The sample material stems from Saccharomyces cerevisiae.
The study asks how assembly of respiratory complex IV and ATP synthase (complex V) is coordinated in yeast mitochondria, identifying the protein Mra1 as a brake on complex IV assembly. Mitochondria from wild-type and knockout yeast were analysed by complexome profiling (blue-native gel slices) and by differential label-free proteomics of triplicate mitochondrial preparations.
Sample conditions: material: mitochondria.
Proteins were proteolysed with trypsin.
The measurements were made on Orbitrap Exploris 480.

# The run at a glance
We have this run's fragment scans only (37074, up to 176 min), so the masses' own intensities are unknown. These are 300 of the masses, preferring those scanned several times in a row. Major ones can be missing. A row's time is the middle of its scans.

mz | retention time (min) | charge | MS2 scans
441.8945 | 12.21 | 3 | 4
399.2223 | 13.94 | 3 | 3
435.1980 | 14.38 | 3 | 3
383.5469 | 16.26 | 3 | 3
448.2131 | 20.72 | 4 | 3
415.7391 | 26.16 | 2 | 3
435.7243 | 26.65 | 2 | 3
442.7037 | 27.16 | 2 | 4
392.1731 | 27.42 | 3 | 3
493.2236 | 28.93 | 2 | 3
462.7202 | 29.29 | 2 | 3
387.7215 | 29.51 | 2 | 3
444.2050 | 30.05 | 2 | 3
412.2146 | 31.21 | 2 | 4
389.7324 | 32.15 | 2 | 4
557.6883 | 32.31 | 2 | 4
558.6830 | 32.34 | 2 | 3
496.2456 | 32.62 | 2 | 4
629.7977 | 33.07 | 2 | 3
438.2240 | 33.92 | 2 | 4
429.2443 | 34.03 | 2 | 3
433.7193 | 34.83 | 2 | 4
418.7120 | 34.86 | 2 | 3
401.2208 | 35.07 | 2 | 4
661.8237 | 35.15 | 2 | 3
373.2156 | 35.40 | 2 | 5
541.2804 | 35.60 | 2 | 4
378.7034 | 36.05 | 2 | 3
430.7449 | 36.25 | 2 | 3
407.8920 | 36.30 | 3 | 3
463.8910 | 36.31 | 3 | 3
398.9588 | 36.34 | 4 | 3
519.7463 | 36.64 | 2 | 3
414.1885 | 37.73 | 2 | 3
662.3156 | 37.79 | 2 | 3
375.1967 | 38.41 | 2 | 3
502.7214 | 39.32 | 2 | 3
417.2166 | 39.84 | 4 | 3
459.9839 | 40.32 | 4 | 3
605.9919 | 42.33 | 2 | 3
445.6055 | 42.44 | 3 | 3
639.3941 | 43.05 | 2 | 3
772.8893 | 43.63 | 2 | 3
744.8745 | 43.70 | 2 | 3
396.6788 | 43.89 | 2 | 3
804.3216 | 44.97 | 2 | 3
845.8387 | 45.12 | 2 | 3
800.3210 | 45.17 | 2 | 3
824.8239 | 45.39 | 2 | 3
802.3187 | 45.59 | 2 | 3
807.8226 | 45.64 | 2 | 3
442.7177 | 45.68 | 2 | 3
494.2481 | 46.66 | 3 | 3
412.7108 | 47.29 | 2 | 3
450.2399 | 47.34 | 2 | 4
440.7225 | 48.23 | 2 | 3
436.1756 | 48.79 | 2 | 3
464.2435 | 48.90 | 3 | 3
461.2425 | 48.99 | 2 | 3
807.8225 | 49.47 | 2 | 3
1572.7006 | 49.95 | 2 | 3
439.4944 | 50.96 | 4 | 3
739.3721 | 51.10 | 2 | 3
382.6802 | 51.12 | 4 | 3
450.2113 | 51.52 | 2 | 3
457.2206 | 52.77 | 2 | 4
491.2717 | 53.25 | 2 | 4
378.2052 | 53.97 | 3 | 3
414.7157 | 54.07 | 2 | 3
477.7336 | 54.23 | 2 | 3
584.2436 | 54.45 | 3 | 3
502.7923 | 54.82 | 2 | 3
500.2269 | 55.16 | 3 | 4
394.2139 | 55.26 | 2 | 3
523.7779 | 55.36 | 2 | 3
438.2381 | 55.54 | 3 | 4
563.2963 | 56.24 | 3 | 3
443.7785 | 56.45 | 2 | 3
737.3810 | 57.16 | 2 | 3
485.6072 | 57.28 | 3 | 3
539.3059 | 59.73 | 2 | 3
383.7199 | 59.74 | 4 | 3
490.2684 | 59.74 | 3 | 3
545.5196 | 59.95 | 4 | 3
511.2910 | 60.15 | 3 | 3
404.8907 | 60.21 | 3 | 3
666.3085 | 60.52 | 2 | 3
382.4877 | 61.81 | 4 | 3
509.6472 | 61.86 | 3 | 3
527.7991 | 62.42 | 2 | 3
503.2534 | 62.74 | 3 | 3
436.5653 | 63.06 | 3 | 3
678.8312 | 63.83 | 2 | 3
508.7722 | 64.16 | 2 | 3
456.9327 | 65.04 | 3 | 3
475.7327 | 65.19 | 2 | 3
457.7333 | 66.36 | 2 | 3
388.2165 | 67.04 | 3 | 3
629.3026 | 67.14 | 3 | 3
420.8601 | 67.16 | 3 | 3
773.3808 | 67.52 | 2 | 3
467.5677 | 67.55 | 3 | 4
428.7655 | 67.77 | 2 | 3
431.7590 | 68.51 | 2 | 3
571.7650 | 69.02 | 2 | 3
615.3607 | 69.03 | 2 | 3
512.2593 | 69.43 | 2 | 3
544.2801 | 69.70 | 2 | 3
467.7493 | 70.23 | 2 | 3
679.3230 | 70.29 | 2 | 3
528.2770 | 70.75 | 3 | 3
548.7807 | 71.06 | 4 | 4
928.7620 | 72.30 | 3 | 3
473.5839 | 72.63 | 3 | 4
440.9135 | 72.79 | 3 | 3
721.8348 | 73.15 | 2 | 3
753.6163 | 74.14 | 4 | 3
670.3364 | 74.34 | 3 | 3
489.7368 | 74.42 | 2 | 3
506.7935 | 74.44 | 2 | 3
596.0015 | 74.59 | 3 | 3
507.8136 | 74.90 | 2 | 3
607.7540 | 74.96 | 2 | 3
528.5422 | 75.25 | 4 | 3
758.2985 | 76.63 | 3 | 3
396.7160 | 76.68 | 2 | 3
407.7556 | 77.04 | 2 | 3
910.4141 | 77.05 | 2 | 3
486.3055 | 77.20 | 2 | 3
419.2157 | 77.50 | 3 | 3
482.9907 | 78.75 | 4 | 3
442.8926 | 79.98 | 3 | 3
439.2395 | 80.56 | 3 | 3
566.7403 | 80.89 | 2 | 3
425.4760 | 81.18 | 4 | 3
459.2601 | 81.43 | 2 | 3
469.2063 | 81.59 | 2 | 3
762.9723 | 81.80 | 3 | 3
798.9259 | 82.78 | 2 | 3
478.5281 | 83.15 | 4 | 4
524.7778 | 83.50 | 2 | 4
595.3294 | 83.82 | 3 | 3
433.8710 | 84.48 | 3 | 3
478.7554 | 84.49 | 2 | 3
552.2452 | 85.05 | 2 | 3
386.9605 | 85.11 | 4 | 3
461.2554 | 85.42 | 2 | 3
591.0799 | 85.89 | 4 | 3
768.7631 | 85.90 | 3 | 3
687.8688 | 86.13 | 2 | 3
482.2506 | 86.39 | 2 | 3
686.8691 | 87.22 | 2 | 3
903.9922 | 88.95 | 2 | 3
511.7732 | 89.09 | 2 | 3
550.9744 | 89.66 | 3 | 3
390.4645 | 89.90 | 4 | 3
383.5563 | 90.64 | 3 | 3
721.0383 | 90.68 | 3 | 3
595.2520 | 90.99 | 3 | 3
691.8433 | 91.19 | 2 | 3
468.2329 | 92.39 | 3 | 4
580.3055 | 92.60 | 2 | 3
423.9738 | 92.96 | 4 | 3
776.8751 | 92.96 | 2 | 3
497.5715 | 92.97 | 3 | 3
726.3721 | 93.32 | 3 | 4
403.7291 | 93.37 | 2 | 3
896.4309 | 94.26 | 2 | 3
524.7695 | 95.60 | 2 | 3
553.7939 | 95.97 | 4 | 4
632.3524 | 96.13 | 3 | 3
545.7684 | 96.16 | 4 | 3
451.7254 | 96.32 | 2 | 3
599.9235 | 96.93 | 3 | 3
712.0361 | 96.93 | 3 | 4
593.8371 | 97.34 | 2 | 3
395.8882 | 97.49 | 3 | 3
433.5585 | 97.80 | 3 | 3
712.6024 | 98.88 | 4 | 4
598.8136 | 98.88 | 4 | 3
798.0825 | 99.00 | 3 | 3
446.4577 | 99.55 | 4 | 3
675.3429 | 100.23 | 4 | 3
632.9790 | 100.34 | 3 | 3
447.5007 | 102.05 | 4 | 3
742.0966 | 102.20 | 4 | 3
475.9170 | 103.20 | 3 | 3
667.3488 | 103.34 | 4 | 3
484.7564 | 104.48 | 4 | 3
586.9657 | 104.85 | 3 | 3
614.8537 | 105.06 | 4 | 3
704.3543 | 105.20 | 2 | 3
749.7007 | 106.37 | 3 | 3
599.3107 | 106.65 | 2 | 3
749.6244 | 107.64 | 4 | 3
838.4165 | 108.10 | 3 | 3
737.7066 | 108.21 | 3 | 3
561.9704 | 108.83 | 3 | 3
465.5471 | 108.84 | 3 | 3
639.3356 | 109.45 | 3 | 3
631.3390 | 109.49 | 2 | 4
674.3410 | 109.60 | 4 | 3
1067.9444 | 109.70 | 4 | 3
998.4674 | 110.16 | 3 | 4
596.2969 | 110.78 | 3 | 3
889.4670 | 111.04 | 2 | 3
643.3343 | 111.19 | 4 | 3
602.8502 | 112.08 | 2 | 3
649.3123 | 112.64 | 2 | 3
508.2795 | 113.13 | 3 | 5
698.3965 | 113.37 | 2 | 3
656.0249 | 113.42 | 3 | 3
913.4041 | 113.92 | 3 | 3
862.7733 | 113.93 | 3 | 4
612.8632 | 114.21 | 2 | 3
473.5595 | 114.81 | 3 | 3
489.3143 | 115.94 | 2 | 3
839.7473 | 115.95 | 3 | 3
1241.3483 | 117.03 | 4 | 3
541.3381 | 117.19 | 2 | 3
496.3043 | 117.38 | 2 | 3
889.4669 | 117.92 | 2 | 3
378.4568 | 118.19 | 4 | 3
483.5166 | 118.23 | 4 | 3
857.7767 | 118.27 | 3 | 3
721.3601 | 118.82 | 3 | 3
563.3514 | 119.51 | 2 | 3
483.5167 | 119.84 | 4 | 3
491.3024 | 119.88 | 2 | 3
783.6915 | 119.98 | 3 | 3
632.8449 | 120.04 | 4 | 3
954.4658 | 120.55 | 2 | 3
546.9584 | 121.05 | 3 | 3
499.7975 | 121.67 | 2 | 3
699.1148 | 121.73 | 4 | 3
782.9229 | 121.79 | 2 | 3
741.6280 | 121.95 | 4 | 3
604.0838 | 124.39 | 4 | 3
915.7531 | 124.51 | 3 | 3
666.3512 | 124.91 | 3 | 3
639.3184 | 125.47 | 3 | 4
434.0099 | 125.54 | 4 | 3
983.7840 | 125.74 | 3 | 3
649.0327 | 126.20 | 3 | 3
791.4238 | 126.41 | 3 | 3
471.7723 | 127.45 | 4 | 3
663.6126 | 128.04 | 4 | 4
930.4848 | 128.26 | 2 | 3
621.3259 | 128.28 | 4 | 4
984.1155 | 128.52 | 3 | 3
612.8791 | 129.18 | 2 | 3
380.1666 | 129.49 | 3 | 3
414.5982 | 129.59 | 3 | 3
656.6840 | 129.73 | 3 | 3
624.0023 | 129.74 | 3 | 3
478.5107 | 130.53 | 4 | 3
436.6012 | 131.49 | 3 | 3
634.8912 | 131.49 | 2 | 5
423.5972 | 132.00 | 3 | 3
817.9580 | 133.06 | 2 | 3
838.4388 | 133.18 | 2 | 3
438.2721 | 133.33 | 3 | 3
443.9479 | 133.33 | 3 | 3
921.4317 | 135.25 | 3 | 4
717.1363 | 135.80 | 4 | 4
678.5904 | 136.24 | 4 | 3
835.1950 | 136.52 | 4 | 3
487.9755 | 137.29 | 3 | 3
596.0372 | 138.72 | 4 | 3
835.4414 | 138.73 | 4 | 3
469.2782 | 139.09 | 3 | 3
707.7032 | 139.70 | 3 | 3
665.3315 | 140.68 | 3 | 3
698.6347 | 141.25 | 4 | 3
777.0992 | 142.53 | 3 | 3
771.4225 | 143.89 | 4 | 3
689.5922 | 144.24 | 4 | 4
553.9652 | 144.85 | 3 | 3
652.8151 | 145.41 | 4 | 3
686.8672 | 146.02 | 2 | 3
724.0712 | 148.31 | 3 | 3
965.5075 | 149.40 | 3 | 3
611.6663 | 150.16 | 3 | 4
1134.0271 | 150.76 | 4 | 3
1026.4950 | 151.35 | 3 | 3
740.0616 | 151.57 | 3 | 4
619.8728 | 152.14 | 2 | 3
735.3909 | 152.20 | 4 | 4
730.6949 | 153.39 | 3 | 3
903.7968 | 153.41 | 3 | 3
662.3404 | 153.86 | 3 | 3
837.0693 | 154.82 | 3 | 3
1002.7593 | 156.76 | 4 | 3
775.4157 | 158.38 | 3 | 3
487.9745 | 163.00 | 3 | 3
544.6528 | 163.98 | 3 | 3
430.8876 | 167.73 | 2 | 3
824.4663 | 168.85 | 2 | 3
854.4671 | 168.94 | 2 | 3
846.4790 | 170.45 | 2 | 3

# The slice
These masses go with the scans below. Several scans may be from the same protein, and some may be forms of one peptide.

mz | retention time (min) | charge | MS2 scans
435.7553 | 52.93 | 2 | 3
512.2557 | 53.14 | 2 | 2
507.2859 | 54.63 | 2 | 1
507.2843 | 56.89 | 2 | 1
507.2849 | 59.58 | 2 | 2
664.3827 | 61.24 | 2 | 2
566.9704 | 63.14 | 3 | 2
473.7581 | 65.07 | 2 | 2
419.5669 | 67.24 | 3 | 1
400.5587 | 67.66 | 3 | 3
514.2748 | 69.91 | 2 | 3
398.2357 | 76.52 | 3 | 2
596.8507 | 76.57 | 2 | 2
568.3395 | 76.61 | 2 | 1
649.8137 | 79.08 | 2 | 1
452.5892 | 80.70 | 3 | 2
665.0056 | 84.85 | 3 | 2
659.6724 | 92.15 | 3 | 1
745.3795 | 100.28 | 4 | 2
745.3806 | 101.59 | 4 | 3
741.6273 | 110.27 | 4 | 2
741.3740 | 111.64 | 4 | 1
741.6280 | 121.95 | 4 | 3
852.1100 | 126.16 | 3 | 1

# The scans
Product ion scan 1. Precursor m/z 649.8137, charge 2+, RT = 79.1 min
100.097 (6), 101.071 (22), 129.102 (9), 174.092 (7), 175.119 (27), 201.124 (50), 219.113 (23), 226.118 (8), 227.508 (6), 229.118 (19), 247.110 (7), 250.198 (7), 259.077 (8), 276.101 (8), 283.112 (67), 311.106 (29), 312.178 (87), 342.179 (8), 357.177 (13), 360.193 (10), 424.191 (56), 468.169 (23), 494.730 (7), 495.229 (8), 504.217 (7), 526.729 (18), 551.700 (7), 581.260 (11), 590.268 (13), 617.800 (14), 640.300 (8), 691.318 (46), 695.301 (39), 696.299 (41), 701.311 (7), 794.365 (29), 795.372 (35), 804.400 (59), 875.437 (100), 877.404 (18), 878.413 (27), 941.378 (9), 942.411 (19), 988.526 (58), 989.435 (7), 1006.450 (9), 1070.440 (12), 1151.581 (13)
Candidates, best first:
  M(ox)YLALTYDHR: 99%
Source protein: Dihydrolipoyllysine-residue succinyltransferase component of 2-oxoglutarate dehydrogenase complex, mitochondrial (KGD2, P19262)
Fragment ions:
ion	m/z
y1	175.119
b2-CH4SO	247.110
a2	283.112
b2	311.106
y2	312.178
b3-CH4SO	360.193
b3	424.191
b4	495.229
y4	590.268
y5	691.318
y6	804.400
y7	875.437
y8	988.526
y9	1151.581

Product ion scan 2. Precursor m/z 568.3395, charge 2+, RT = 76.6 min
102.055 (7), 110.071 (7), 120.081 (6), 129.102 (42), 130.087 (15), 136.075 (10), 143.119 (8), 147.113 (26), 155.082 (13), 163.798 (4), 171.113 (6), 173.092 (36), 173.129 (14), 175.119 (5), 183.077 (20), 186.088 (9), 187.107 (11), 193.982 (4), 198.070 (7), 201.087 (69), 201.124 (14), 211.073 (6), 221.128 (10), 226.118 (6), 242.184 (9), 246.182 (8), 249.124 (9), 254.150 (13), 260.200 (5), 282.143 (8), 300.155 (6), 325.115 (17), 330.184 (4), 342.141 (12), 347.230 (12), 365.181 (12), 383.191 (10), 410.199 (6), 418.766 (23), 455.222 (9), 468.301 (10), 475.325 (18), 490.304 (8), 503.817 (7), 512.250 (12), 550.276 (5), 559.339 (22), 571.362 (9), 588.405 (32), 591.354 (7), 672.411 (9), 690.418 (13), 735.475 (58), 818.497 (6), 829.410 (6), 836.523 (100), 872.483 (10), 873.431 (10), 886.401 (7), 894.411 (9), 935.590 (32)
Candidates, best first:
  EAVTFLKTVK: 99%
Source protein: Dihydrolipoyllysine-residue succinyltransferase component of 2-oxoglutarate dehydrogenase complex, mitochondrial (KGD2, P19262)
Fragment ions:
ion	m/z
a1	102.055
F immonium	120.081
y1-H2O	129.102
y1-NH3	130.087
AV-CO internal	143.119
y1	147.113
AV internal	171.113
a2	173.092
VT-CO internal	173.129
b2-H2O	183.077
b2	201.087
VT internal	201.124
TF-CO internal	221.128
LK internal	242.184
y2	246.182
TF internal	249.124
b3-H2O	282.143
b3	300.155
y3	347.230
b4-H2O	383.191
y7++	418.766
y8++	468.301
y4	475.325
TFLK internal	490.304
y9++	503.817
precursor-H2O++	559.339
y5	588.405
y6	735.475
y7	836.523
b8-H2O	872.483
y8	935.590

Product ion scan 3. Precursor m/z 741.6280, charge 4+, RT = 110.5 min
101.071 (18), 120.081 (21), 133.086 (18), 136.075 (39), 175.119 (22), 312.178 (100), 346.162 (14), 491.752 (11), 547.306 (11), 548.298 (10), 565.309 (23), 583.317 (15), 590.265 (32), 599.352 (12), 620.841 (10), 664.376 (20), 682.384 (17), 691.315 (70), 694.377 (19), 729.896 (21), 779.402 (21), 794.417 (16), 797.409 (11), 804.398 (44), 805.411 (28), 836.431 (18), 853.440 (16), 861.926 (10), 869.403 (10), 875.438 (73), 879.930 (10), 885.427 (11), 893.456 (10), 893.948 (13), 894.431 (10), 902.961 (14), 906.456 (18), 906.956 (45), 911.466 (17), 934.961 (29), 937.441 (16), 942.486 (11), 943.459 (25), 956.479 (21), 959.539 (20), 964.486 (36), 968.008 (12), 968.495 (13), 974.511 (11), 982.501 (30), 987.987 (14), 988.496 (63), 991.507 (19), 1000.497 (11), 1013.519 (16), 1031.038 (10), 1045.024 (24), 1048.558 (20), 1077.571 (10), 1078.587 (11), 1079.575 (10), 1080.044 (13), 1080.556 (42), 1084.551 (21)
Compared with scan 1, this peptide measures about 1664.87 Da heavier. The peaks in common include scan 1's y1, y2, y4, y5, y6 and y7.
Candidates, best first:
  ERPVTVN(deam)GQIVSRPMM(ox)YLALTYDHR: 90%
Source protein: Dihydrolipoyllysine-residue succinyltransferase component of 2-oxoglutarate dehydrogenase complex, mitochondrial (KGD2, P19262)
Fragment ions:
ion	m/z
Q immonium	101.071
Y immonium	136.075
y1	175.119
y2	312.178
y5++	346.162
b9++	491.752
b10++	548.298
b5-H2O	565.309
b5	583.317
y4	590.265
b6-H2O	664.376
b6	682.384
y5	691.315
b7-H2O	779.402
b7	797.409
y6	804.398
b8-H2O	836.431
y7	875.438
y14++	885.427
y23+++	893.456
y15-CH4SO++	902.961
b16++	906.956
y15++	934.961
b9-H2O	964.486
b9	982.501
b17++	988.496
y16++	991.507
b18++	1045.024
b10-H2O	1077.571
b19++	1080.556

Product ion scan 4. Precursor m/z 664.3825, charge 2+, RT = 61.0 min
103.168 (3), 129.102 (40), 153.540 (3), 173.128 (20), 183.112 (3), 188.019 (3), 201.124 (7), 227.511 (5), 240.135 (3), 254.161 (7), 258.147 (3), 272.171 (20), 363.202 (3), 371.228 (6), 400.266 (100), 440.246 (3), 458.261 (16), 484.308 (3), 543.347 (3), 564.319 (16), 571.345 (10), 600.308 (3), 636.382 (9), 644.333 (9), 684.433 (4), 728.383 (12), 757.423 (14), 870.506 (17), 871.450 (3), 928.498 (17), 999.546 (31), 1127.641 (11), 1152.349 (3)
Candidates, best first:
  TVKELIEDPRK: 99%
Source protein: Dihydrolipoyllysine-residue succinyltransferase component of 2-oxoglutarate dehydrogenase complex, mitochondrial (KGD2, P19262)
Fragment ions:
ion	m/z
y1-H2O	129.102
a2	173.128
b2-H2O	183.112
b2	201.124
PR internal	254.161
KEL internal	371.228
y3	400.266
b4-H2O	440.246
b4	458.261
a5	543.347
y9++	564.319
b5	571.345
y5	644.333
b6	684.433
y6	757.423
y7	870.506
b8	928.498
y8	999.546
y9	1127.641

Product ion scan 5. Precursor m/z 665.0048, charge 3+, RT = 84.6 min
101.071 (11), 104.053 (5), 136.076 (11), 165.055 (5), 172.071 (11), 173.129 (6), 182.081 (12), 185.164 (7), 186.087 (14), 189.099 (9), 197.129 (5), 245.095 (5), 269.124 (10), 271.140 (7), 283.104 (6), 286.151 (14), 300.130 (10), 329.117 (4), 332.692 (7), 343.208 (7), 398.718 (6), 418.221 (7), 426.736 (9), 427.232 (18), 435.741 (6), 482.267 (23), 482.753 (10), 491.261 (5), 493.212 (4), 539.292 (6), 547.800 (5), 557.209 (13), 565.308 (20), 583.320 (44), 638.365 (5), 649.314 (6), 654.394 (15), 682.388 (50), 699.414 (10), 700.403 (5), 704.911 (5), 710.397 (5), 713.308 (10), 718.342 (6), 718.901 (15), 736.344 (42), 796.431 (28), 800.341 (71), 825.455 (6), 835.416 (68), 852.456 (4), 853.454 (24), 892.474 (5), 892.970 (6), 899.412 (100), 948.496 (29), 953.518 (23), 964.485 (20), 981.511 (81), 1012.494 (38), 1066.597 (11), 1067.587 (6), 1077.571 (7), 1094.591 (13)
Candidates, best first:
  ERPVTVNGQIVSRPMM(ox)Y: 85%
  ERPVTVNGQIVSRPM(ox)MY: 15%
Source protein: Dihydrolipoyllysine-residue succinyltransferase component of 2-oxoglutarate dehydrogenase complex, mitochondrial (KGD2, P19262)
Fragment ions, taking the likeliest candidate:
ion	m/z
Q immonium	101.071
M immonium	104.053
Y immonium	136.076
NG internal	172.071
y1	182.081
GQ internal	186.087
PV internal	197.129
b2-NH3	269.124
VNG internal	271.140
b2	286.151
NGQ internal	300.130
y2	329.117
b6-H2O++	332.692
VSR internal	343.208
b7++	398.718
b8-H2O++	418.221
b8++	427.232
b4	482.267
b9++	491.261
y4-CH4SO	493.212
b10-NH3++	539.292
b10++	547.800
y4	557.209
b5-H2O	565.308
b5	583.320
y5-CH4SO	649.314
a6	654.394
b6	682.388
y5	713.308
b13++	718.901
y6-CH4SO	736.344
b7	796.431
y6	800.341
a8	825.455
y7-CH4SO	835.416
b8	853.454
y7	899.412
y8-CH4SO	948.496
a9	953.518
b9-NH3	964.485
b9	981.511
y8	1012.494
a10	1066.597
b10-NH3	1077.571
b10	1094.591

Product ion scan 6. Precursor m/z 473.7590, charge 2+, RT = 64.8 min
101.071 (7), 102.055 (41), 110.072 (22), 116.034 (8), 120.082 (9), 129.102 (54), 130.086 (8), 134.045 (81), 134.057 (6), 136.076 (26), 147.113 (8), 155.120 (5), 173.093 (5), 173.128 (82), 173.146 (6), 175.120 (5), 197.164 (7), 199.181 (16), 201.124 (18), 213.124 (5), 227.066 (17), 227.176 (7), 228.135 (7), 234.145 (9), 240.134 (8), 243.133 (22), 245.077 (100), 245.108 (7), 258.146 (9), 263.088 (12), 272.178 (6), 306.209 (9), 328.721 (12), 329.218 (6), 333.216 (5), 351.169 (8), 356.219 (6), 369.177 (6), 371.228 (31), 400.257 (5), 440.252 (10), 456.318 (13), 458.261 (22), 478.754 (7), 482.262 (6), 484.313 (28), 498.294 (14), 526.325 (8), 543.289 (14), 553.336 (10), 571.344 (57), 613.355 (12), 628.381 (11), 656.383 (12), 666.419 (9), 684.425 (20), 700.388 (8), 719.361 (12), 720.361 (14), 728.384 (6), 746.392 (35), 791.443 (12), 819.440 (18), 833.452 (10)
Against scan 4, the neutral mass is about 381.25 Da lighter. The peaks in common include scan 4's b2, b4, b5 and b6. Shifted by that mass: scan 4's y5 to 263.088 (y2 here), y9 to 746.392 (y6 here).
Candidates, best first:
  TVKELIED: 99%
Source protein: Dihydrolipoyllysine-residue succinyltransferase component of 2-oxoglutarate dehydrogenase complex, mitochondrial (KGD2, P19262)
Fragment ions:
ion	m/z
E immonium	102.055
y1-H2O	116.034
y1	134.045
a2	173.128
LI-CO internal	199.181
b2	201.124
LI internal	227.176
KE-H2O internal	240.134
EL internal	243.133
y2-H2O	245.077
KE internal	258.146
y2	263.088
b3	329.218
ELI internal	356.219
KEL internal	371.228
b4-H2O	440.252
b4	458.261
KELI internal	484.313
b5-H2O	553.336
b5	571.344
b6-H2O	666.419
b6	684.425
y6-H2O	728.384
y6	746.392

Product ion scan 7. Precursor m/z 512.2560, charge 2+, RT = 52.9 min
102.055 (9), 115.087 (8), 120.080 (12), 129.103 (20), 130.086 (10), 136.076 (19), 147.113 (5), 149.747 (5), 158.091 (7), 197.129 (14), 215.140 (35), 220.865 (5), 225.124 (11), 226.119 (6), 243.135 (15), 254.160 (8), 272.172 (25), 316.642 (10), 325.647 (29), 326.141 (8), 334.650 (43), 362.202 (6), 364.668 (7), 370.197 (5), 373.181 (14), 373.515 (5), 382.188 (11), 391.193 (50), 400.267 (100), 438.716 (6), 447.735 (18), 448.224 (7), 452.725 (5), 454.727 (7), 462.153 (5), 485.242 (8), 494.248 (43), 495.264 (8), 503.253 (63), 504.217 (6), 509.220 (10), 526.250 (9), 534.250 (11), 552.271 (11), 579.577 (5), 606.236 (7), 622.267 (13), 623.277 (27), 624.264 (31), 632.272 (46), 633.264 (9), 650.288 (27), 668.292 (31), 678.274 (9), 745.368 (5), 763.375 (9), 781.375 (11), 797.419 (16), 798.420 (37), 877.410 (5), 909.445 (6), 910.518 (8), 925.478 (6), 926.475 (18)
Candidates, best first:
  ELIEDPRK, carrying an aluminium ion in place of three protons (+23.958 Da) at an undetermined site: 90%
Source protein: Dihydrolipoyllysine-residue succinyltransferase component of 2-oxoglutarate dehydrogenase complex, mitochondrial (KGD2, P19262)
Fragment ions:
ion	m/z
a1	102.055
y1-H2O	129.103
y1-NH3	130.086
y1	147.113
a2	215.140
b2-H2O	225.124
b2	243.135
PR internal	254.160
y5-H2O++	325.647
y5-NH3++	326.141
y5++	334.650
y6-H2O++	382.188
y6++	391.193
y3	400.267
y7++	447.735
precursor-H2O++	503.253
b4	509.220
b5-H2O	606.236
y5-H2O	650.288
y5	668.292
y6-H2O	763.375
y6	781.375
b7	877.410

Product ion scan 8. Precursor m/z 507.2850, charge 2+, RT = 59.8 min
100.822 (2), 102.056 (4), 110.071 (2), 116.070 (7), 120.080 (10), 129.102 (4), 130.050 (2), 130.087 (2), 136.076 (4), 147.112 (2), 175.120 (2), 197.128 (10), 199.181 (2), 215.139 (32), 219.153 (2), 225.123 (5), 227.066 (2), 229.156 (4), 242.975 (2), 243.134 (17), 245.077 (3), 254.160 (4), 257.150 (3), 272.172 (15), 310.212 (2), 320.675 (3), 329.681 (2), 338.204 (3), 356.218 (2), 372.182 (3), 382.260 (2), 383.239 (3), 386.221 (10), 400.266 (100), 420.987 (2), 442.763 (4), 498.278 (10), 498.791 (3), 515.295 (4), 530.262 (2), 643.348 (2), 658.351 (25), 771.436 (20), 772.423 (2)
Against scan 7, this peptide measures about 9.94 Da lighter. Recurring here: scan 7's b2, y1 and y3. Shifted by that mass, divided by the ion's charge: that scan's y5 to 658.351, y5++ to 329.681, y6 to 771.436, y6++ to 386.221, y7++ to 442.763.
Candidates, best first:
  ELIE(me)DPRK: 90%
Source protein: Dihydrolipoyllysine-residue succinyltransferase component of 2-oxoglutarate dehydrogenase complex, mitochondrial (KGD2, P19262)
Fragment ions:
ion	m/z
a1	102.056
y1-H2O	129.102
y1-NH3	130.087
y1	147.112
a2	215.139
b2-H2O	225.123
IE(me)-CO internal	229.156
b2	243.134
PR internal	254.160
IE(me) internal	257.150
y5-H2O++	320.675
y5++	329.681
b3-H2O	338.204
b3	356.218
y3-NH3	383.239
y6++	386.221
y3	400.266
y7++	442.763
precursor-H2O++	498.278
y4	515.295
y5	658.351
y6	771.436

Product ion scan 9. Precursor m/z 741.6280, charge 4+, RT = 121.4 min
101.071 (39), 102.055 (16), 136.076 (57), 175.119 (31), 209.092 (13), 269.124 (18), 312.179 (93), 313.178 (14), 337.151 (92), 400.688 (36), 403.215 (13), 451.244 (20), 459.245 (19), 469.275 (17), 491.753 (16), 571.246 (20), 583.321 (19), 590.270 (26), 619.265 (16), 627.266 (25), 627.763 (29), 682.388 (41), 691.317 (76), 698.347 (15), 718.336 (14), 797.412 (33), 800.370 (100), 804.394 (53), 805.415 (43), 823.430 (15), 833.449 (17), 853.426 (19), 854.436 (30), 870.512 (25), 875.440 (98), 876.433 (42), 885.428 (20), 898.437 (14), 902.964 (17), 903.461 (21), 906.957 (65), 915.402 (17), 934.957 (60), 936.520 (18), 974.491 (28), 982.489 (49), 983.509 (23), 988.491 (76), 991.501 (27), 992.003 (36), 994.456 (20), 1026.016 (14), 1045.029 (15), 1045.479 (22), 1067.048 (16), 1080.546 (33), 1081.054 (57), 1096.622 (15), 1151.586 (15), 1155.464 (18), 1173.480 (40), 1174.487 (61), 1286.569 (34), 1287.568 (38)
The same precursor as scan 3, but 11 min later. The peaks in common include that scan's y2, y4, y5, y6, y7, y14++, y15++ and y16++.
Candidates, best first:
  ERPVTVN(deam)GQIVSRPMM(ox)YLALTYDHR: 80%
  ERPVTVN(deam)GQIVSRPM(ox)MYLALTYDHR: 15%
Source protein: Dihydrolipoyllysine-residue succinyltransferase component of 2-oxoglutarate dehydrogenase complex, mitochondrial (KGD2, P19262)
Fragment ions, taking the likeliest candidate:
ion	m/z
Q immonium	101.071
a1	102.055
Y immonium	136.076
y1	175.119
b2-NH3	269.124
y2	312.179
y5-H2O++	337.151
b9++	491.753
b5	583.321
y4	590.270
b6	682.388
y5	691.317
b7	797.412
y6	804.394
b15++	833.449
y14-CH4SO++	853.426
b8	854.436
y7	875.440
y14-H2O++	876.433
y14++	885.428
b16-NH3++	898.437
y15-CH4SO++	902.964
y15-CH4SO++ M+1	903.461
b16++	906.957
y15++	934.957
b9	982.489
b17++	988.491
y16++	991.501
y16++ M+1	992.003
b18++	1045.029
b19++	1080.546
b19++ M+1	1081.054
y9	1151.586

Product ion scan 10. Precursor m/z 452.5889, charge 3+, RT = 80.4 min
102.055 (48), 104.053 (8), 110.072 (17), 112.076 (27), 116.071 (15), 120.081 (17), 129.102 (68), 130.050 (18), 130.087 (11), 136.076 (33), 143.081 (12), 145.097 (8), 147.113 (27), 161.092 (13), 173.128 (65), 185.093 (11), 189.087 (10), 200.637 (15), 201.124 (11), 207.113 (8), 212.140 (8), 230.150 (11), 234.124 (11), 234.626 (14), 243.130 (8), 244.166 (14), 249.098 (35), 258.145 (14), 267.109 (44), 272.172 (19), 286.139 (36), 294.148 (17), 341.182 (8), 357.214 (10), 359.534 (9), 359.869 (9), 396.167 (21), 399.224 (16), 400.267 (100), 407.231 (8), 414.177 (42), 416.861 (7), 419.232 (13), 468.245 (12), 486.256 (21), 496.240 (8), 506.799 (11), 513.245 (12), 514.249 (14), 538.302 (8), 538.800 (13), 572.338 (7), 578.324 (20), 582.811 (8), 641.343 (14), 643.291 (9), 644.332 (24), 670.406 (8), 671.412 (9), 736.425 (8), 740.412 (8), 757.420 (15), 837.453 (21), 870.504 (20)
Against scan 4, the neutral mass is about 27.99 Da heavier. Shared peaks include scan 4's b2, y3, y5, y6 and y7. Shifted by that mass, divided by the ion's charge: scan 4's b4 to 486.256, y9++ to 578.324.
Candidates, best first:
  TVK(fo)ELIEDPRK: 80%
  (fo)-TVKELIEDPRK: 10%
Source protein: Dihydrolipoyllysine-residue succinyltransferase component of 2-oxoglutarate dehydrogenase complex, mitochondrial (KGD2, P19262)
Fragment ions, taking the likeliest candidate:
ion	m/z
E immonium	102.055
y1-H2O	129.102
y1-NH3	130.087
y1	147.113
a2	173.128
y3++	200.637
b2	201.124
b4-H2O++	234.626
b3	357.214
K(fo)EL internal	399.224
y3	400.267
b4-H2O	468.245
b4	486.256
y9++	578.324
y5	644.332
y6	757.420
y7	870.504

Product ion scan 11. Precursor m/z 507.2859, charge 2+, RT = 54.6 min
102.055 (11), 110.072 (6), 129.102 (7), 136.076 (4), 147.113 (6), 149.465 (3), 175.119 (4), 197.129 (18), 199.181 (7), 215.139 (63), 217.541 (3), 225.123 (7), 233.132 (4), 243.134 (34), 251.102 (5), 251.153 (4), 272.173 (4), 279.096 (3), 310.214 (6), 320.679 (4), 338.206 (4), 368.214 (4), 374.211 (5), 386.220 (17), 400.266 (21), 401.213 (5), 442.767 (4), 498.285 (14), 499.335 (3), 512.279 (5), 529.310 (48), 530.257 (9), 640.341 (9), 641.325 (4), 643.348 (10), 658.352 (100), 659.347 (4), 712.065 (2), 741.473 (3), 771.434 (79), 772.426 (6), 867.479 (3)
Candidates, best first: unidentified

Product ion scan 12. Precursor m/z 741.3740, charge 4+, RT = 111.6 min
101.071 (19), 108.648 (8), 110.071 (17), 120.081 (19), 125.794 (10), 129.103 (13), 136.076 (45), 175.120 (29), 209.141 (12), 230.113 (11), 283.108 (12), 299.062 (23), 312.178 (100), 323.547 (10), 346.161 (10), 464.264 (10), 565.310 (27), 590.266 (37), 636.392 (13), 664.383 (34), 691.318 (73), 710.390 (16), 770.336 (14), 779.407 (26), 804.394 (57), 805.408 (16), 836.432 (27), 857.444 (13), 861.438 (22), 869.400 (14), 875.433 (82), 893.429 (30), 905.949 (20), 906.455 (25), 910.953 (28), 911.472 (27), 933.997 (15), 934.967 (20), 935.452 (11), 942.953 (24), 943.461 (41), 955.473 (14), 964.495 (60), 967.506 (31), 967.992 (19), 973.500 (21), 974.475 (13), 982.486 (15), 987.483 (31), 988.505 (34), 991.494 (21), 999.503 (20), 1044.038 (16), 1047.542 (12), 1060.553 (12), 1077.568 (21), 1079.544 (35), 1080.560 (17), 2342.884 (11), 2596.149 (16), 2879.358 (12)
Candidates, best first:
  ERPVTVNGQIVSRPMM(ox)YLALTYDHR: 50%
  ERPVTVNGQIVSRPM(ox)MYLALTYDHR: 40%
Source protein: Dihydrolipoyllysine-residue succinyltransferase component of 2-oxoglutarate dehydrogenase complex, mitochondrial (KGD2, P19262)
Fragment ions, taking the likeliest candidate:
ion	m/z
Q immonium	101.071
H immonium	110.071
Y immonium	136.076
y1	175.120
y2	312.178
y5++	346.161
b4-H2O	464.264
b5-H2O	565.310
y4	590.266
b6-H2O	664.383
y5	691.318
b13-NH3++	710.390
b7-NH3	779.407
y6	804.394
b8-NH3	836.432
y7	875.433
b16++	906.455
y15++	934.967
b9-NH3	964.495
y16-H2O++	982.486
y8	988.505
y16++	991.494
b10-NH3	1077.568

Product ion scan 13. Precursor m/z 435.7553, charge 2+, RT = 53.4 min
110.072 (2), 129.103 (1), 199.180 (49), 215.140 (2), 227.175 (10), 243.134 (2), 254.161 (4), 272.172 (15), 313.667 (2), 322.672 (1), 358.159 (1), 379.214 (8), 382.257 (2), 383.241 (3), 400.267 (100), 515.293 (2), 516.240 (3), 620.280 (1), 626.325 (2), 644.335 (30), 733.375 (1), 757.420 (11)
Relative to scan 4, the neutral mass is about 457.25 Da lighter. Shared peaks include scan 4's y3, y5 and y6. Shifted by that mass: that scan's b6 to 227.175 (b2 here).
Candidates, best first:
  LIEDPRK: 98%
Source protein: Dihydrolipoyllysine-residue succinyltransferase component of 2-oxoglutarate dehydrogenase complex, mitochondrial (KGD2, P19262)
Fragment ions:
ion	m/z
y1-H2O	129.103
a2	199.180
IE-CO internal	215.140
b2	227.175
IE internal	243.134
PR internal	254.161
y5-H2O++	313.667
y5++	322.672
IED internal	358.159
y6++	379.214
y3-H2O	382.257
y3-NH3	383.241
y3	400.267
y4	515.293
y5-H2O	626.325
y5	644.335
y6	757.420

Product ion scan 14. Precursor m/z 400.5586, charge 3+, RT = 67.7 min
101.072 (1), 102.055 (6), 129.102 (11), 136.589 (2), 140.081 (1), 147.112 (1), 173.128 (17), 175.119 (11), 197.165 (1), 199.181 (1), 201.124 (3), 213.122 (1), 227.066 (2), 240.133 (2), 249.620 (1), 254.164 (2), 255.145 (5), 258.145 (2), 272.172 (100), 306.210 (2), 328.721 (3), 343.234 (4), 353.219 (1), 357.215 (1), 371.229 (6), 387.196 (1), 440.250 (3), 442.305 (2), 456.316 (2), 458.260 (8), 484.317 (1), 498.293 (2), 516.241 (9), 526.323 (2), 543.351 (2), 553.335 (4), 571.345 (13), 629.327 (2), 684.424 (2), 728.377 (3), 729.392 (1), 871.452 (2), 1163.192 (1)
Against scan 4, the neutral mass is about 128.10 Da lighter. Recurring here: that scan's b2, b4, b5 and b6. Moved by the same mass: that scan's y3 to 272.172 (y2 here), y5 to 516.241 (y4 here), y6 to 629.327 (y5 here), y8 to 871.452 (y7 here).
Candidates, best first:
  TVKELIEDPR: 99%
Source protein: Dihydrolipoyllysine-residue succinyltransferase component of 2-oxoglutarate dehydrogenase complex, mitochondrial (KGD2, P19262)
Fragment ions:
ion	m/z
E immonium	102.055
y2++	136.589
a2	173.128
y1	175.119
b2	201.124
KE-H2O internal	240.133
y4-H2O++	249.620
y2-H2O	254.164
y2-NH3	255.145
KE internal	258.145
y2	272.172
KEL-H2O internal	353.219
VKE internal	357.215
KEL internal	371.229
y3	387.196
b4-H2O	440.250
b4	458.260
y4	516.241
a5	543.351
b5-H2O	553.335
b5	571.345
y5	629.327
b6	684.424
y7	871.452

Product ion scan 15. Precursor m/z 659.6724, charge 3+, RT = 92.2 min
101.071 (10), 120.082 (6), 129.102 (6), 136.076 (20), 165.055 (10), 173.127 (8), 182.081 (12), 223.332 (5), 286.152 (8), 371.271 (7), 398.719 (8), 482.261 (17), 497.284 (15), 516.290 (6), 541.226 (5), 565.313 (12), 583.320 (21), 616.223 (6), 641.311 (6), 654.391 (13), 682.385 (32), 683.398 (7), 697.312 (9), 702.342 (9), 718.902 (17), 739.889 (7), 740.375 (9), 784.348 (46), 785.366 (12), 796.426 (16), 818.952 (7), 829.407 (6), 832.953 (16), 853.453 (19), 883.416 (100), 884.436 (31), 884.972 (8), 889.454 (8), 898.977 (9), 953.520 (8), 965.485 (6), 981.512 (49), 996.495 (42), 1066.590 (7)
Relative to scan 5, the neutral mass is about 16.00 Da lighter. Recurring here: that scan's b5, b6, b7, b7++, b8, b9, b13++ and y1. Shifted by that mass: scan 5's y5 to 697.312, y6 to 784.348, y7 to 883.416, y8 to 996.495.
Candidates, best first:
  ERPVTVNGQIVSRPMMY: 99%
Source protein: Dihydrolipoyllysine-residue succinyltransferase component of 2-oxoglutarate dehydrogenase complex, mitochondrial (KGD2, P19262)
Fragment ions:
ion	m/z
Q immonium	101.071
Y immonium	136.076
y1	182.081
b2	286.152
b7++	398.719
b5-H2O	565.313
b5	583.320
a6	654.391
b6	682.385
y5	697.312
b13++	718.902
y6	784.348
b7	796.426
b15++	832.953
b8	853.453
y7	883.416
b16-H2O++	889.454
a9	953.520
b9	981.512
y8	996.495

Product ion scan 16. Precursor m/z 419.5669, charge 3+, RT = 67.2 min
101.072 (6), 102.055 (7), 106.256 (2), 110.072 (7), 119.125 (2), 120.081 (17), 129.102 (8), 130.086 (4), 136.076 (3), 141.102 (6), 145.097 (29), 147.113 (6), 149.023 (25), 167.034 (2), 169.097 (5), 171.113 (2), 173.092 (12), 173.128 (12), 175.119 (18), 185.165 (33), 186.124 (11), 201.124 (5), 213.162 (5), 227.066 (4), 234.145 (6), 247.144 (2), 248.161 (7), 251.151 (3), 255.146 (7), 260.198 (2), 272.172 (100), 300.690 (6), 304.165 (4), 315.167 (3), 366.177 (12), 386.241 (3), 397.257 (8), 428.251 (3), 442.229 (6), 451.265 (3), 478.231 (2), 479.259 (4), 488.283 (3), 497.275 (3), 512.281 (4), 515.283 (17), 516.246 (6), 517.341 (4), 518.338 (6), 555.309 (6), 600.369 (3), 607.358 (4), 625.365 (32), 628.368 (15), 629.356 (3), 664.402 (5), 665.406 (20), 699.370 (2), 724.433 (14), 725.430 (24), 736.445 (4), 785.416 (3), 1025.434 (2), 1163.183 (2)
Compared with scan 14, the neutral mass is about 57.02 Da heavier. The peaks in common include that scan's b2, y1, y2 and y4. Moved by the same mass: scan 14's b4 to 515.283, b5 to 628.368.
Candidates, best first:
  TVK(cam)ELIEDPR: 75%
Source protein: Dihydrolipoyllysine-residue succinyltransferase component of 2-oxoglutarate dehydrogenase complex, mitochondrial (KGD2, P19262), if the peptide is right
Fragment ions:
ion	m/z
E immonium	102.055
a2	173.128
y1	175.119
b2	201.124
y2-NH3	255.146
y2	272.172
y5++	315.167
b3	386.241
K(cam)EL internal	428.251
b4-H2O	497.275
b4	515.283
y4	516.246
a5	600.369
b5	628.368
b6-NH3	724.433

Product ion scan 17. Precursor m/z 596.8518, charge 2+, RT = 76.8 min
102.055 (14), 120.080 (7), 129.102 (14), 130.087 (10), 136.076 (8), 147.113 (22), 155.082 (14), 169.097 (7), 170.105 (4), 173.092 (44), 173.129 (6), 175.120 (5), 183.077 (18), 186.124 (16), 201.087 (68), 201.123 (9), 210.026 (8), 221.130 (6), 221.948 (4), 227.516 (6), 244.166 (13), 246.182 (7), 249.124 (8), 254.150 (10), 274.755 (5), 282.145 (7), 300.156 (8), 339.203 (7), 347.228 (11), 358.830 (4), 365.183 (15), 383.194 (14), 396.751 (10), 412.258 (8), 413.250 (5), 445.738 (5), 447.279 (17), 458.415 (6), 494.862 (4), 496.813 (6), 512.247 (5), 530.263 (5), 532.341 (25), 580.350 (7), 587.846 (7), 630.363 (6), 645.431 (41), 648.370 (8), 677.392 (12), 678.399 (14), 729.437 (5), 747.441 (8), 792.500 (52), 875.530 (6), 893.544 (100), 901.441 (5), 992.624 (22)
Relative to scan 2, this peptide measures about 57.02 Da heavier. The peaks in common include scan 2's b2, b3, y1, y2 and y3. Shifted by that mass, divided by the ion's charge: scan 2's y4 to 532.341, y5 to 645.431, y6 to 792.500, y7 to 893.544, y7++ to 447.279.
Candidates, best first:
  EAVTFLK(cam)TVK: 90%
Source protein: Dihydrolipoyllysine-residue succinyltransferase component of 2-oxoglutarate dehydrogenase complex, mitochondrial (KGD2, P19262)
Fragment ions:
ion	m/z
a1	102.055
F immonium	120.080
y1-H2O	129.102
y1-NH3	130.087
y1	147.113
a2	173.092
VT-CO internal	173.129
b2-H2O	183.077
b2	201.087
VT internal	201.123
TF-CO internal	221.130
y2	246.182
TF internal	249.124
b3-H2O	282.145
b3	300.156
y3	347.228
b4-H2O	383.194
y6++	396.751
y7++	447.279
y8++	496.813
b5-H2O	530.263
y4	532.341
precursor-H2O++	587.846
y5	645.431
y6	792.500
y7-H2O	875.530
y7	893.544
y8	992.624

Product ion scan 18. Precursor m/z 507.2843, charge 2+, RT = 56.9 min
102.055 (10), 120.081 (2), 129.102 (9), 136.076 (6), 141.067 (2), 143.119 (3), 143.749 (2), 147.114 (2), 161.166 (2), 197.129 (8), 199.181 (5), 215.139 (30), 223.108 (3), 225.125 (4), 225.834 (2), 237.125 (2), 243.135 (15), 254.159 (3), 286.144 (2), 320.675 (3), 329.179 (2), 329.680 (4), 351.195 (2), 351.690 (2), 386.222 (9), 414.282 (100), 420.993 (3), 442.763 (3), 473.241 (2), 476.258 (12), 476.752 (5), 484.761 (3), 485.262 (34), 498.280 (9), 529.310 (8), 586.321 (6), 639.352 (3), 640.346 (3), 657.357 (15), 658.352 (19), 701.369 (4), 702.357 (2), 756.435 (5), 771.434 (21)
Same precursor as scan 8, but 3 min earlier. A modification may sit on another residue here, which would move the fragments between the two sites. Shared peaks include scan 8's b2, y1, y5, y5++, y6, y6++ and y7++.
Candidates, best first:
  ELIEDPR(me)K: 90%
Source protein: Dihydrolipoyllysine-residue succinyltransferase component of 2-oxoglutarate dehydrogenase complex, mitochondrial (KGD2, P19262)
Fragment ions:
ion	m/z
a1	102.055
y1-H2O	129.102
y1	147.114
a2	215.139
b2-H2O	225.125
b2	243.135
y5-H2O++	320.675
y5++	329.680
y6++	386.222
y3	414.282
y7++	442.763
b4	485.262
precursor-H2O++	498.280
y4	529.310
y5-H2O	640.346
y5	658.352
y6	771.434

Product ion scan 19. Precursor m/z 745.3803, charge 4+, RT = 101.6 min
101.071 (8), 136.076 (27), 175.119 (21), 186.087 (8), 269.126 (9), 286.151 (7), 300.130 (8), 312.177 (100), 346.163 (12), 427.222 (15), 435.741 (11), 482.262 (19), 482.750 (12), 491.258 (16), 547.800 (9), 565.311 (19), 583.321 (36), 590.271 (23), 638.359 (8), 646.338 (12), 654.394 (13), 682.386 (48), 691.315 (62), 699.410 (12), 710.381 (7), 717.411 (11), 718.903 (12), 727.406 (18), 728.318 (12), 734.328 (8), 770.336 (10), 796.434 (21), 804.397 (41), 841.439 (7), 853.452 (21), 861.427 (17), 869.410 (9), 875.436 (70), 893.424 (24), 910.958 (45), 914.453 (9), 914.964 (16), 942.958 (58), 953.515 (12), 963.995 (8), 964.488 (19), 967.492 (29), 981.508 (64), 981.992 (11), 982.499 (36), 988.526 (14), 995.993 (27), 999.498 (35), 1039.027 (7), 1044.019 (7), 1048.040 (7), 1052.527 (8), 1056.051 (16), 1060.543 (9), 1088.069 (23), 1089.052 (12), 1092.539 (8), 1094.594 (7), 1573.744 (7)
Compared with scan 3, the neutral mass is about 15.01 Da heavier. Shared peaks include that scan's b6, y1, y2, y4, y5, y5++, y6 and y7. Moved by the same mass, divided by the ion's charge: that scan's b16++ to 914.453, b17++ to 995.993, b18++ to 1052.527, b19++ to 1088.069.
Candidates, best first:
  ERPVTVNGQIVSRPM(ox)M(ox)YLALTYDHR: 99%
Source protein: Dihydrolipoyllysine-residue succinyltransferase component of 2-oxoglutarate dehydrogenase complex, mitochondrial (KGD2, P19262)
Fragment ions:
ion	m/z
Q immonium	101.071
Y immonium	136.076
y1	175.119
GQ internal	186.087
b2-NH3	269.126
b2	286.151
NGQ internal	300.130
y2	312.177
y5++	346.163
b9-NH3++	482.750
b9++	491.258
b10++	547.800
b5-H2O	565.311
b5	583.321
y4	590.271
a6	654.394
b6	682.386
y5	691.315
b13-NH3++	710.381
b13++	718.903
b7	796.434
y6	804.397
b8	853.452
y14-CH4SO++	861.427
y7	875.436
y14++	893.424
y15-CH4SO++	910.958
b16++	914.453
y15++	942.958
a9	953.515
b9-NH3	964.488
b9	981.508
y8	988.526
b17++	995.993
y16++	999.498
b18-NH3++	1044.019
b18++	1052.527
b19++	1088.069
b10	1094.594

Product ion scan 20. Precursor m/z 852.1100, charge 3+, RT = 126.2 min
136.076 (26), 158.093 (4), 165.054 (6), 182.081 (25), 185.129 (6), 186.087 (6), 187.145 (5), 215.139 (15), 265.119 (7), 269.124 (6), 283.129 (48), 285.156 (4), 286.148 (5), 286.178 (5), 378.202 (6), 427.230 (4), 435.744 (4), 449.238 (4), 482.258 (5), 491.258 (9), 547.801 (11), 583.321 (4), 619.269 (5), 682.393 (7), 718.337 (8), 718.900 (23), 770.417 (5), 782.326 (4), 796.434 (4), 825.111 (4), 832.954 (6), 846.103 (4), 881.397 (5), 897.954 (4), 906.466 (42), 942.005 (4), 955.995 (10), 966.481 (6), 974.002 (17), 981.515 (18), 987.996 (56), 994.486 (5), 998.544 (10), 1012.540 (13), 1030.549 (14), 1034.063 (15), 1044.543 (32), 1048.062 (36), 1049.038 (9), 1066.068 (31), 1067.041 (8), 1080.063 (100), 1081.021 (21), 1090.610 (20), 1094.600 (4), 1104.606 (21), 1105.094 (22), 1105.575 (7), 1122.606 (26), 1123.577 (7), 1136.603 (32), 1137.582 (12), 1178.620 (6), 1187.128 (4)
Compared with scan 19, the neutral mass is about 424.18 Da lighter. Recurring here: that scan's b5, b6, b7, b9, b9++, b10, b10++ and b13++.
Candidates, best first:
  ERPVTVNGQIVSRPMM(ox)YLALTY: 90%
  ERPVTVNGQIVSRPM(ox)MYLALTY: 10%
Source protein: Dihydrolipoyllysine-residue succinyltransferase component of 2-oxoglutarate dehydrogenase complex, mitochondrial (KGD2, P19262)
Fragment ions, taking the likeliest candidate:
ion	m/z
Y immonium	136.076
GQ-CO internal	158.093
y1	182.081
LA internal	185.129
GQ internal	186.087
LT-CO internal	187.145
LT internal	215.139
y2-H2O	265.119
b2-NH3	269.124
y2	283.129
b2	286.148
ALT internal	286.178
y3-H2O	378.202
b8++	427.230
y4-H2O	449.238
b9-H2O++	482.258
b9++	491.258
b10++	547.801
b5	583.321
b6	682.393
b13++	718.900
b7	796.434
b15++	832.954
precursor-H2O+++	846.103
b16-NH3++	897.954
b16++	906.466
b9	981.515
b17++	987.996
b18++	1044.543
b19++	1080.063
b10	1094.600
b20++	1136.603
b21-NH3++	1178.620
b21++	1187.128

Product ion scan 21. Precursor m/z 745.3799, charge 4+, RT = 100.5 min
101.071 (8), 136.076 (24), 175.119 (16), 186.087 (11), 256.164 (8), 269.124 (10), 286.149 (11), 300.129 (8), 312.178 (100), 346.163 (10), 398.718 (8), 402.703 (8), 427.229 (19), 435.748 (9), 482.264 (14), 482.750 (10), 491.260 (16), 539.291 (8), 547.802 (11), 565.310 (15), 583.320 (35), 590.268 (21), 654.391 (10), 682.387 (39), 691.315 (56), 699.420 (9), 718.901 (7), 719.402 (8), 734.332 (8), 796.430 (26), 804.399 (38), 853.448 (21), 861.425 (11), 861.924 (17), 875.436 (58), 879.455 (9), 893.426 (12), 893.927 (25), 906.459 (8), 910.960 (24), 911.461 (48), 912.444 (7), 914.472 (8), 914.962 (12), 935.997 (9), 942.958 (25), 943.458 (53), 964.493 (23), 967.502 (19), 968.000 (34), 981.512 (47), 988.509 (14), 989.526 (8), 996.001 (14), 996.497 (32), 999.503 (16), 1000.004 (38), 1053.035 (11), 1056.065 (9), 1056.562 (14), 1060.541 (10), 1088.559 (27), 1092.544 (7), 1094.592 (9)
Same precursor as scan 19. Recurring here: that scan's y4, y5, y5++, y6, y7, y14++, y15++ and y16++.
Candidates, best first:
  ERPVTVNGQIVSRPM(ox)M(ox)YLALTYDHR: 99%
Source protein: Dihydrolipoyllysine-residue succinyltransferase component of 2-oxoglutarate dehydrogenase complex, mitochondrial (KGD2, P19262)
Fragment ions:
ion	m/z
Q immonium	101.071
Y immonium	136.076
y1	175.119
GQ internal	186.087
b2-NH3	269.124
b2	286.149
NGQ internal	300.129
y2	312.178
y5++	346.163
b7++	398.718
y6++	402.703
b8++	427.229
b9-NH3++	482.750
b9++	491.260
b10-NH3++	539.291
b10++	547.802
b5-H2O	565.310
b5	583.320
y4	590.268
a6	654.391
b6	682.387
y5	691.315
b13++	718.901
b13++ M+1	719.402
b7	796.430
y6	804.399
b8	853.448
y14-CH4SO++	861.425
y14-CH4SO++ M+1	861.924
y7	875.436
y14++	893.426
y14++ M+1	893.927
y15-CH4SO++	910.960
y15-CH4SO++ M+1	911.461
b16++	914.472
y15++	942.958
y15++ M+1	943.458
b9-NH3	964.493
y16-CH4SO++	967.502
y16-CH4SO++ M+1	968.000
b9	981.512
b17++	996.001
b17++ M+1	996.497
y16++	999.503
y16++ M+1	1000.004
b10	1094.592

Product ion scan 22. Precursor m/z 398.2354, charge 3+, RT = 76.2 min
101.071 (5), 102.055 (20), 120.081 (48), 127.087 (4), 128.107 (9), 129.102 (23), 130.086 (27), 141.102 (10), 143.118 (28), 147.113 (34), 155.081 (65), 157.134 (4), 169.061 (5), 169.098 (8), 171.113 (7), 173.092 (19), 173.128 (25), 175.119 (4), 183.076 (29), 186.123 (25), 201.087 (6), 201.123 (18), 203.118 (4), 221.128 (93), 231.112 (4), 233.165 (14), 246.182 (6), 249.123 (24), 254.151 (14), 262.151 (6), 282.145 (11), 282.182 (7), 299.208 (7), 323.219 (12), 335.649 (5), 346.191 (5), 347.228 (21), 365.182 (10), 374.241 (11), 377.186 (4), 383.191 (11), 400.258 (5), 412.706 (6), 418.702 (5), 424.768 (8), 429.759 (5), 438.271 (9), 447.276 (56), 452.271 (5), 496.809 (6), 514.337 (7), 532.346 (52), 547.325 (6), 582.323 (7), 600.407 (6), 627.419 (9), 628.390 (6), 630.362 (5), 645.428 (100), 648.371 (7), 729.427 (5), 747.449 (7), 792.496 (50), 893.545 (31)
The same neutral mass as scan 17, at another charge. The peaks in common include that scan's y2, y3, y4, y5, y6, y7, y7++ and y8++.
Candidates, best first:
  EAVTFLK(cam)TVK: 90%
Source protein: Dihydrolipoyllysine-residue succinyltransferase component of 2-oxoglutarate dehydrogenase complex, mitochondrial (KGD2, P19262)
Fragment ions:
ion	m/z
a1	102.055
F immonium	120.081
y1-H2O	129.102
y1-NH3	130.086
AV-CO internal	143.118
y1	147.113
AV internal	171.113
a2	173.092
VT-CO internal	173.128
b2-H2O	183.076
b2	201.087
VT internal	201.123
TF-CO internal	221.128
TF-H2O internal	231.112
y2	246.182
TF internal	249.123
b3-H2O	282.145
LK(cam) internal	299.208
y5++	323.219
y3	347.228
b4-H2O	383.191
LK(cam)T internal	400.258
y7-H2O++	438.271
y7++	447.276
y8++	496.809
y4-H2O	514.337
y4	532.346
TFLK(cam) internal	547.325
y5-H2O	627.419
y5	645.428
y6	792.496
y7	893.545

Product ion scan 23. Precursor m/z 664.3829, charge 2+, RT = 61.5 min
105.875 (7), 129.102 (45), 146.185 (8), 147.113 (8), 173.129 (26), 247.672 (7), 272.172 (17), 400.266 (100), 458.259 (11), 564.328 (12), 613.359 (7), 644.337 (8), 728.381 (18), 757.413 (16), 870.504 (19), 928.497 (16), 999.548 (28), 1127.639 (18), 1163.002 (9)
The same precursor as scan 4. Shared peaks include scan 4's b8, y3, y5, y6, y7, y8, y9 and y9++.
Candidates, best first:
  TVKELIEDPRK: 99%
Source protein: Dihydrolipoyllysine-residue succinyltransferase component of 2-oxoglutarate dehydrogenase complex, mitochondrial (KGD2, P19262)
Fragment ions:
ion	m/z
y1-H2O	129.102
y1	147.113
a2	173.129
y3	400.266
b4	458.259
y9++	564.328
y5	644.337
y6	757.413
y7	870.504
b8	928.497
y8	999.548
y9	1127.639

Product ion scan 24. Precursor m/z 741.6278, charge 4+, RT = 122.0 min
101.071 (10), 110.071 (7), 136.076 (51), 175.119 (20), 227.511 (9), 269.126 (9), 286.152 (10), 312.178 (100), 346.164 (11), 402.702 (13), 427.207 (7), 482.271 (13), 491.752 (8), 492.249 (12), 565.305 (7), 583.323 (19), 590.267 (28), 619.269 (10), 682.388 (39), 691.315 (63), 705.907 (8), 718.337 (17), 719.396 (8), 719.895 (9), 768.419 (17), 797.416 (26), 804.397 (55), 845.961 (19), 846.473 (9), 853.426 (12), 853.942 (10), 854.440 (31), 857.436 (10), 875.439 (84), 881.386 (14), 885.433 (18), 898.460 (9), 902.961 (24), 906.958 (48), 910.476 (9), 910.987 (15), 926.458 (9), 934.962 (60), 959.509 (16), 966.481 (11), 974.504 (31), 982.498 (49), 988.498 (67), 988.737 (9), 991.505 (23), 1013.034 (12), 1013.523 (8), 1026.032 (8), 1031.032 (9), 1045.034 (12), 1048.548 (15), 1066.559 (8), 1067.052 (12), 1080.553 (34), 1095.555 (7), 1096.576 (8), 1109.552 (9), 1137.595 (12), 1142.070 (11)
The same precursor as scan 3, but 11 min later. The peaks in common include scan 3's y4, y5, y5++, y6, y7, y14++, y15++ and y16++.
Candidates, best first:
  ERPVTVN(deam)GQIVSRPMM(ox)YLALTYDHR: 60%
  ERPVTVN(deam)GQIVSRPM(ox)MYLALTYDHR: 35%
Source protein: Dihydrolipoyllysine-residue succinyltransferase component of 2-oxoglutarate dehydrogenase complex, mitochondrial (KGD2, P19262)
Fragment ions, taking the likeliest candidate:
ion	m/z
Q immonium	101.071
H immonium	110.071
Y immonium	136.076
y1	175.119
b2-NH3	269.126
b2	286.152
y2	312.178
y5++	346.164
y6++	402.702
y3	427.207
b4	482.271
b9++	491.752
b5-H2O	565.305
b5	583.323
y4	590.267
b6	682.388
y5	691.315
b13++	719.396
b13++ M+1	719.895
b7	797.416
y6	804.397
y14-CH4SO++	853.426
b8	854.440
y7-H2O	857.436
y7	875.439
y14++	885.433
b16-NH3++	898.460
y15-CH4SO++	902.961
b16++	906.958
y15-NH3++	926.458
y15++	934.962
y16-CH4SO++	959.509
b9	982.498
b17++	988.498
y16++	991.505
b18++	1045.034
b19++	1080.553

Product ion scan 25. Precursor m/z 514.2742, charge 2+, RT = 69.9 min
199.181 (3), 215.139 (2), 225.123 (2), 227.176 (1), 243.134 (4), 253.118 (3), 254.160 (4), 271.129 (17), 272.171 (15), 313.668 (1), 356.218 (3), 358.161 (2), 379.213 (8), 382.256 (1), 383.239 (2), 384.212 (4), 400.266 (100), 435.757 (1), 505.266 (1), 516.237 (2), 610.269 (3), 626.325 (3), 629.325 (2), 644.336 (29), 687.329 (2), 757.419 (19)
Against scan 13, the neutral mass is about 157.04 Da heavier. Recurring here: that scan's y3, y5, y6 and y6++. Shifted by that mass: scan 13's b2 to 384.212 (b3 here).
Candidates, best first:
  (fo)-ELIEDPRK: 85%
Source protein: Dihydrolipoyllysine-residue succinyltransferase component of 2-oxoglutarate dehydrogenase complex, mitochondrial (KGD2, P19262)
Fragment ions:
ion	m/z
LI-CO internal	199.181
LI internal	227.176
a2	243.134
b2-H2O	253.118
PR internal	254.160
b2	271.129
y5-H2O++	313.668
a3	356.218
IED internal	358.161
y6++	379.213
y3-H2O	382.256
y3-NH3	383.239
b3	384.212
y3	400.266
y7++	435.757
precursor-H2O++	505.266
b5-H2O	610.269
y5-H2O	626.325
y5	644.336
y6	757.419

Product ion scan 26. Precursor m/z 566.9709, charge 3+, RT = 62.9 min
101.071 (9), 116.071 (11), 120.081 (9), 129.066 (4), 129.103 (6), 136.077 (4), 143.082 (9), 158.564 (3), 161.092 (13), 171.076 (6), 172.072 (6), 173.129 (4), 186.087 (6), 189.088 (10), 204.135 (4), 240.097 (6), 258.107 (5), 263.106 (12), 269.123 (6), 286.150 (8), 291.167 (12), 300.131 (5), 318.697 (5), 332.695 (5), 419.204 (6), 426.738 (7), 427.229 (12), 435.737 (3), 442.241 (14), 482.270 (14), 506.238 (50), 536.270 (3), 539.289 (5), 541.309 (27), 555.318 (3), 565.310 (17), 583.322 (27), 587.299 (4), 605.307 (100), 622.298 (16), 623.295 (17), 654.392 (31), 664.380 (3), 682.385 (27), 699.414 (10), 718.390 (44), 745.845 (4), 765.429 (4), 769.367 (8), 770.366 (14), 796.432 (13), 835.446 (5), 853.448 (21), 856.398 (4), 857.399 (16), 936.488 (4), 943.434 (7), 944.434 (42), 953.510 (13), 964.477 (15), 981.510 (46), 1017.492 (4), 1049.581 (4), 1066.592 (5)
Against scan 5, this peptide measures about 294.10 Da lighter. Shared peaks include scan 5's b2, b4, b5, b6, b7, b8, b8++ and b9. Moved by the same mass: scan 5's y4 to 263.106 (y2 here), y5 to 419.204 (y3 here), y6 to 506.238 (y4 here), y7 to 605.307 (y5 here), y8 to 718.390 (y6 here).
Candidates, best first:
  ERPVTVNGQIVSRPM(ox): 98%
Source protein: Dihydrolipoyllysine-residue succinyltransferase component of 2-oxoglutarate dehydrogenase complex, mitochondrial (KGD2, P19262)
Fragment ions:
ion	m/z
Q immonium	101.071
NG internal	172.072
GQ internal	186.087
y2	263.106
b2-NH3	269.123
b2	286.150
NGQ internal	300.131
b6-H2O++	332.695
y3	419.204
b8++	427.229
y4-CH4SO	442.241
b4	482.270
y4	506.238
b10-NH3++	539.289
y5-CH4SO	541.309
b5-H2O	565.310
b5	583.322
y5-H2O	587.299
y5	605.307
a6	654.392
b6-H2O	664.380
b6	682.385
y6	718.390
b7	796.432
b8-H2O	835.446
b8	853.448
a9	953.510
b9-NH3	964.477
b9	981.510

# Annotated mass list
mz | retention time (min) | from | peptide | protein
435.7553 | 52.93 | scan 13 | LIEDPRK | KGD2
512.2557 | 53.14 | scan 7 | ELIEDPRK with an aluminium ion in place of three protons (+23.958 Da); the site is not settled | KGD2
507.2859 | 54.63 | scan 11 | not assigned | -
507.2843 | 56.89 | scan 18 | ELIEDPR(me)K | KGD2
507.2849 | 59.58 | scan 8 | ELIE(me)DPRK | KGD2
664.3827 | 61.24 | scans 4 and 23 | TVKELIEDPRK | KGD2
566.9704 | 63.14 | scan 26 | ERPVTVNGQIVSRPM(ox) | KGD2
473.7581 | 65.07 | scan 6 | TVKELIED | KGD2
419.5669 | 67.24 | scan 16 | TVK(cam)ELIEDPR (uncertain) | KGD2, if the peptide is right
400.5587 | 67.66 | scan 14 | TVKELIEDPR | KGD2
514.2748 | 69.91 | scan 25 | (fo)-ELIEDPRK | KGD2
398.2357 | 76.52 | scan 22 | EAVTFLK(cam)TVK | KGD2
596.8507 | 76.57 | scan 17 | EAVTFLK(cam)TVK | KGD2
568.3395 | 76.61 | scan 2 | EAVTFLKTVK | KGD2
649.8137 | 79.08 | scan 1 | M(ox)YLALTYDHR | KGD2
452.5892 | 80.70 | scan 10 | TVK(fo)ELIEDPRK (site uncertain) | KGD2
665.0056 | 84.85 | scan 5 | ERPVTVNGQIVSRPMM(ox)Y (site uncertain) | KGD2
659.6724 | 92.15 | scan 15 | ERPVTVNGQIVSRPMMY | KGD2
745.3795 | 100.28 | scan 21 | ERPVTVNGQIVSRPM(ox)M(ox)YLALTYDHR | KGD2
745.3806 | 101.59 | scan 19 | ERPVTVNGQIVSRPM(ox)M(ox)YLALTYDHR | KGD2
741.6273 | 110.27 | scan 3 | ERPVTVN(deam)GQIVSRPMM(ox)YLALTYDHR | KGD2
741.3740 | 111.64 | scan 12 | ERPVTVNGQIVSRPMM(ox)YLALTYDHR (site uncertain) | KGD2
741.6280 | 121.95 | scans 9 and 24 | ERPVTVN(deam)GQIVSRPMM(ox)YLALTYDHR (site uncertain) | KGD2
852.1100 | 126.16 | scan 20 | ERPVTVNGQIVSRPMM(ox)YLALTY (site uncertain) | KGD2

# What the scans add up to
- Scans 1, 2, 3, 4, 5, 6, 7, 8, 9, 10, 12, 13, 14, 15, 17, 18, 19, 20, 21, 22, 23, 24, 25 and 26: 11 peptides of Dihydrolipoyllysine-residue succinyltransferase component of 2-oxoglutarate dehydrogenase complex, mitochondrial (KGD2, P19262). These scans cover residues 412-436 and 442-459 of its 463 residues. Scan 16 may belong here too.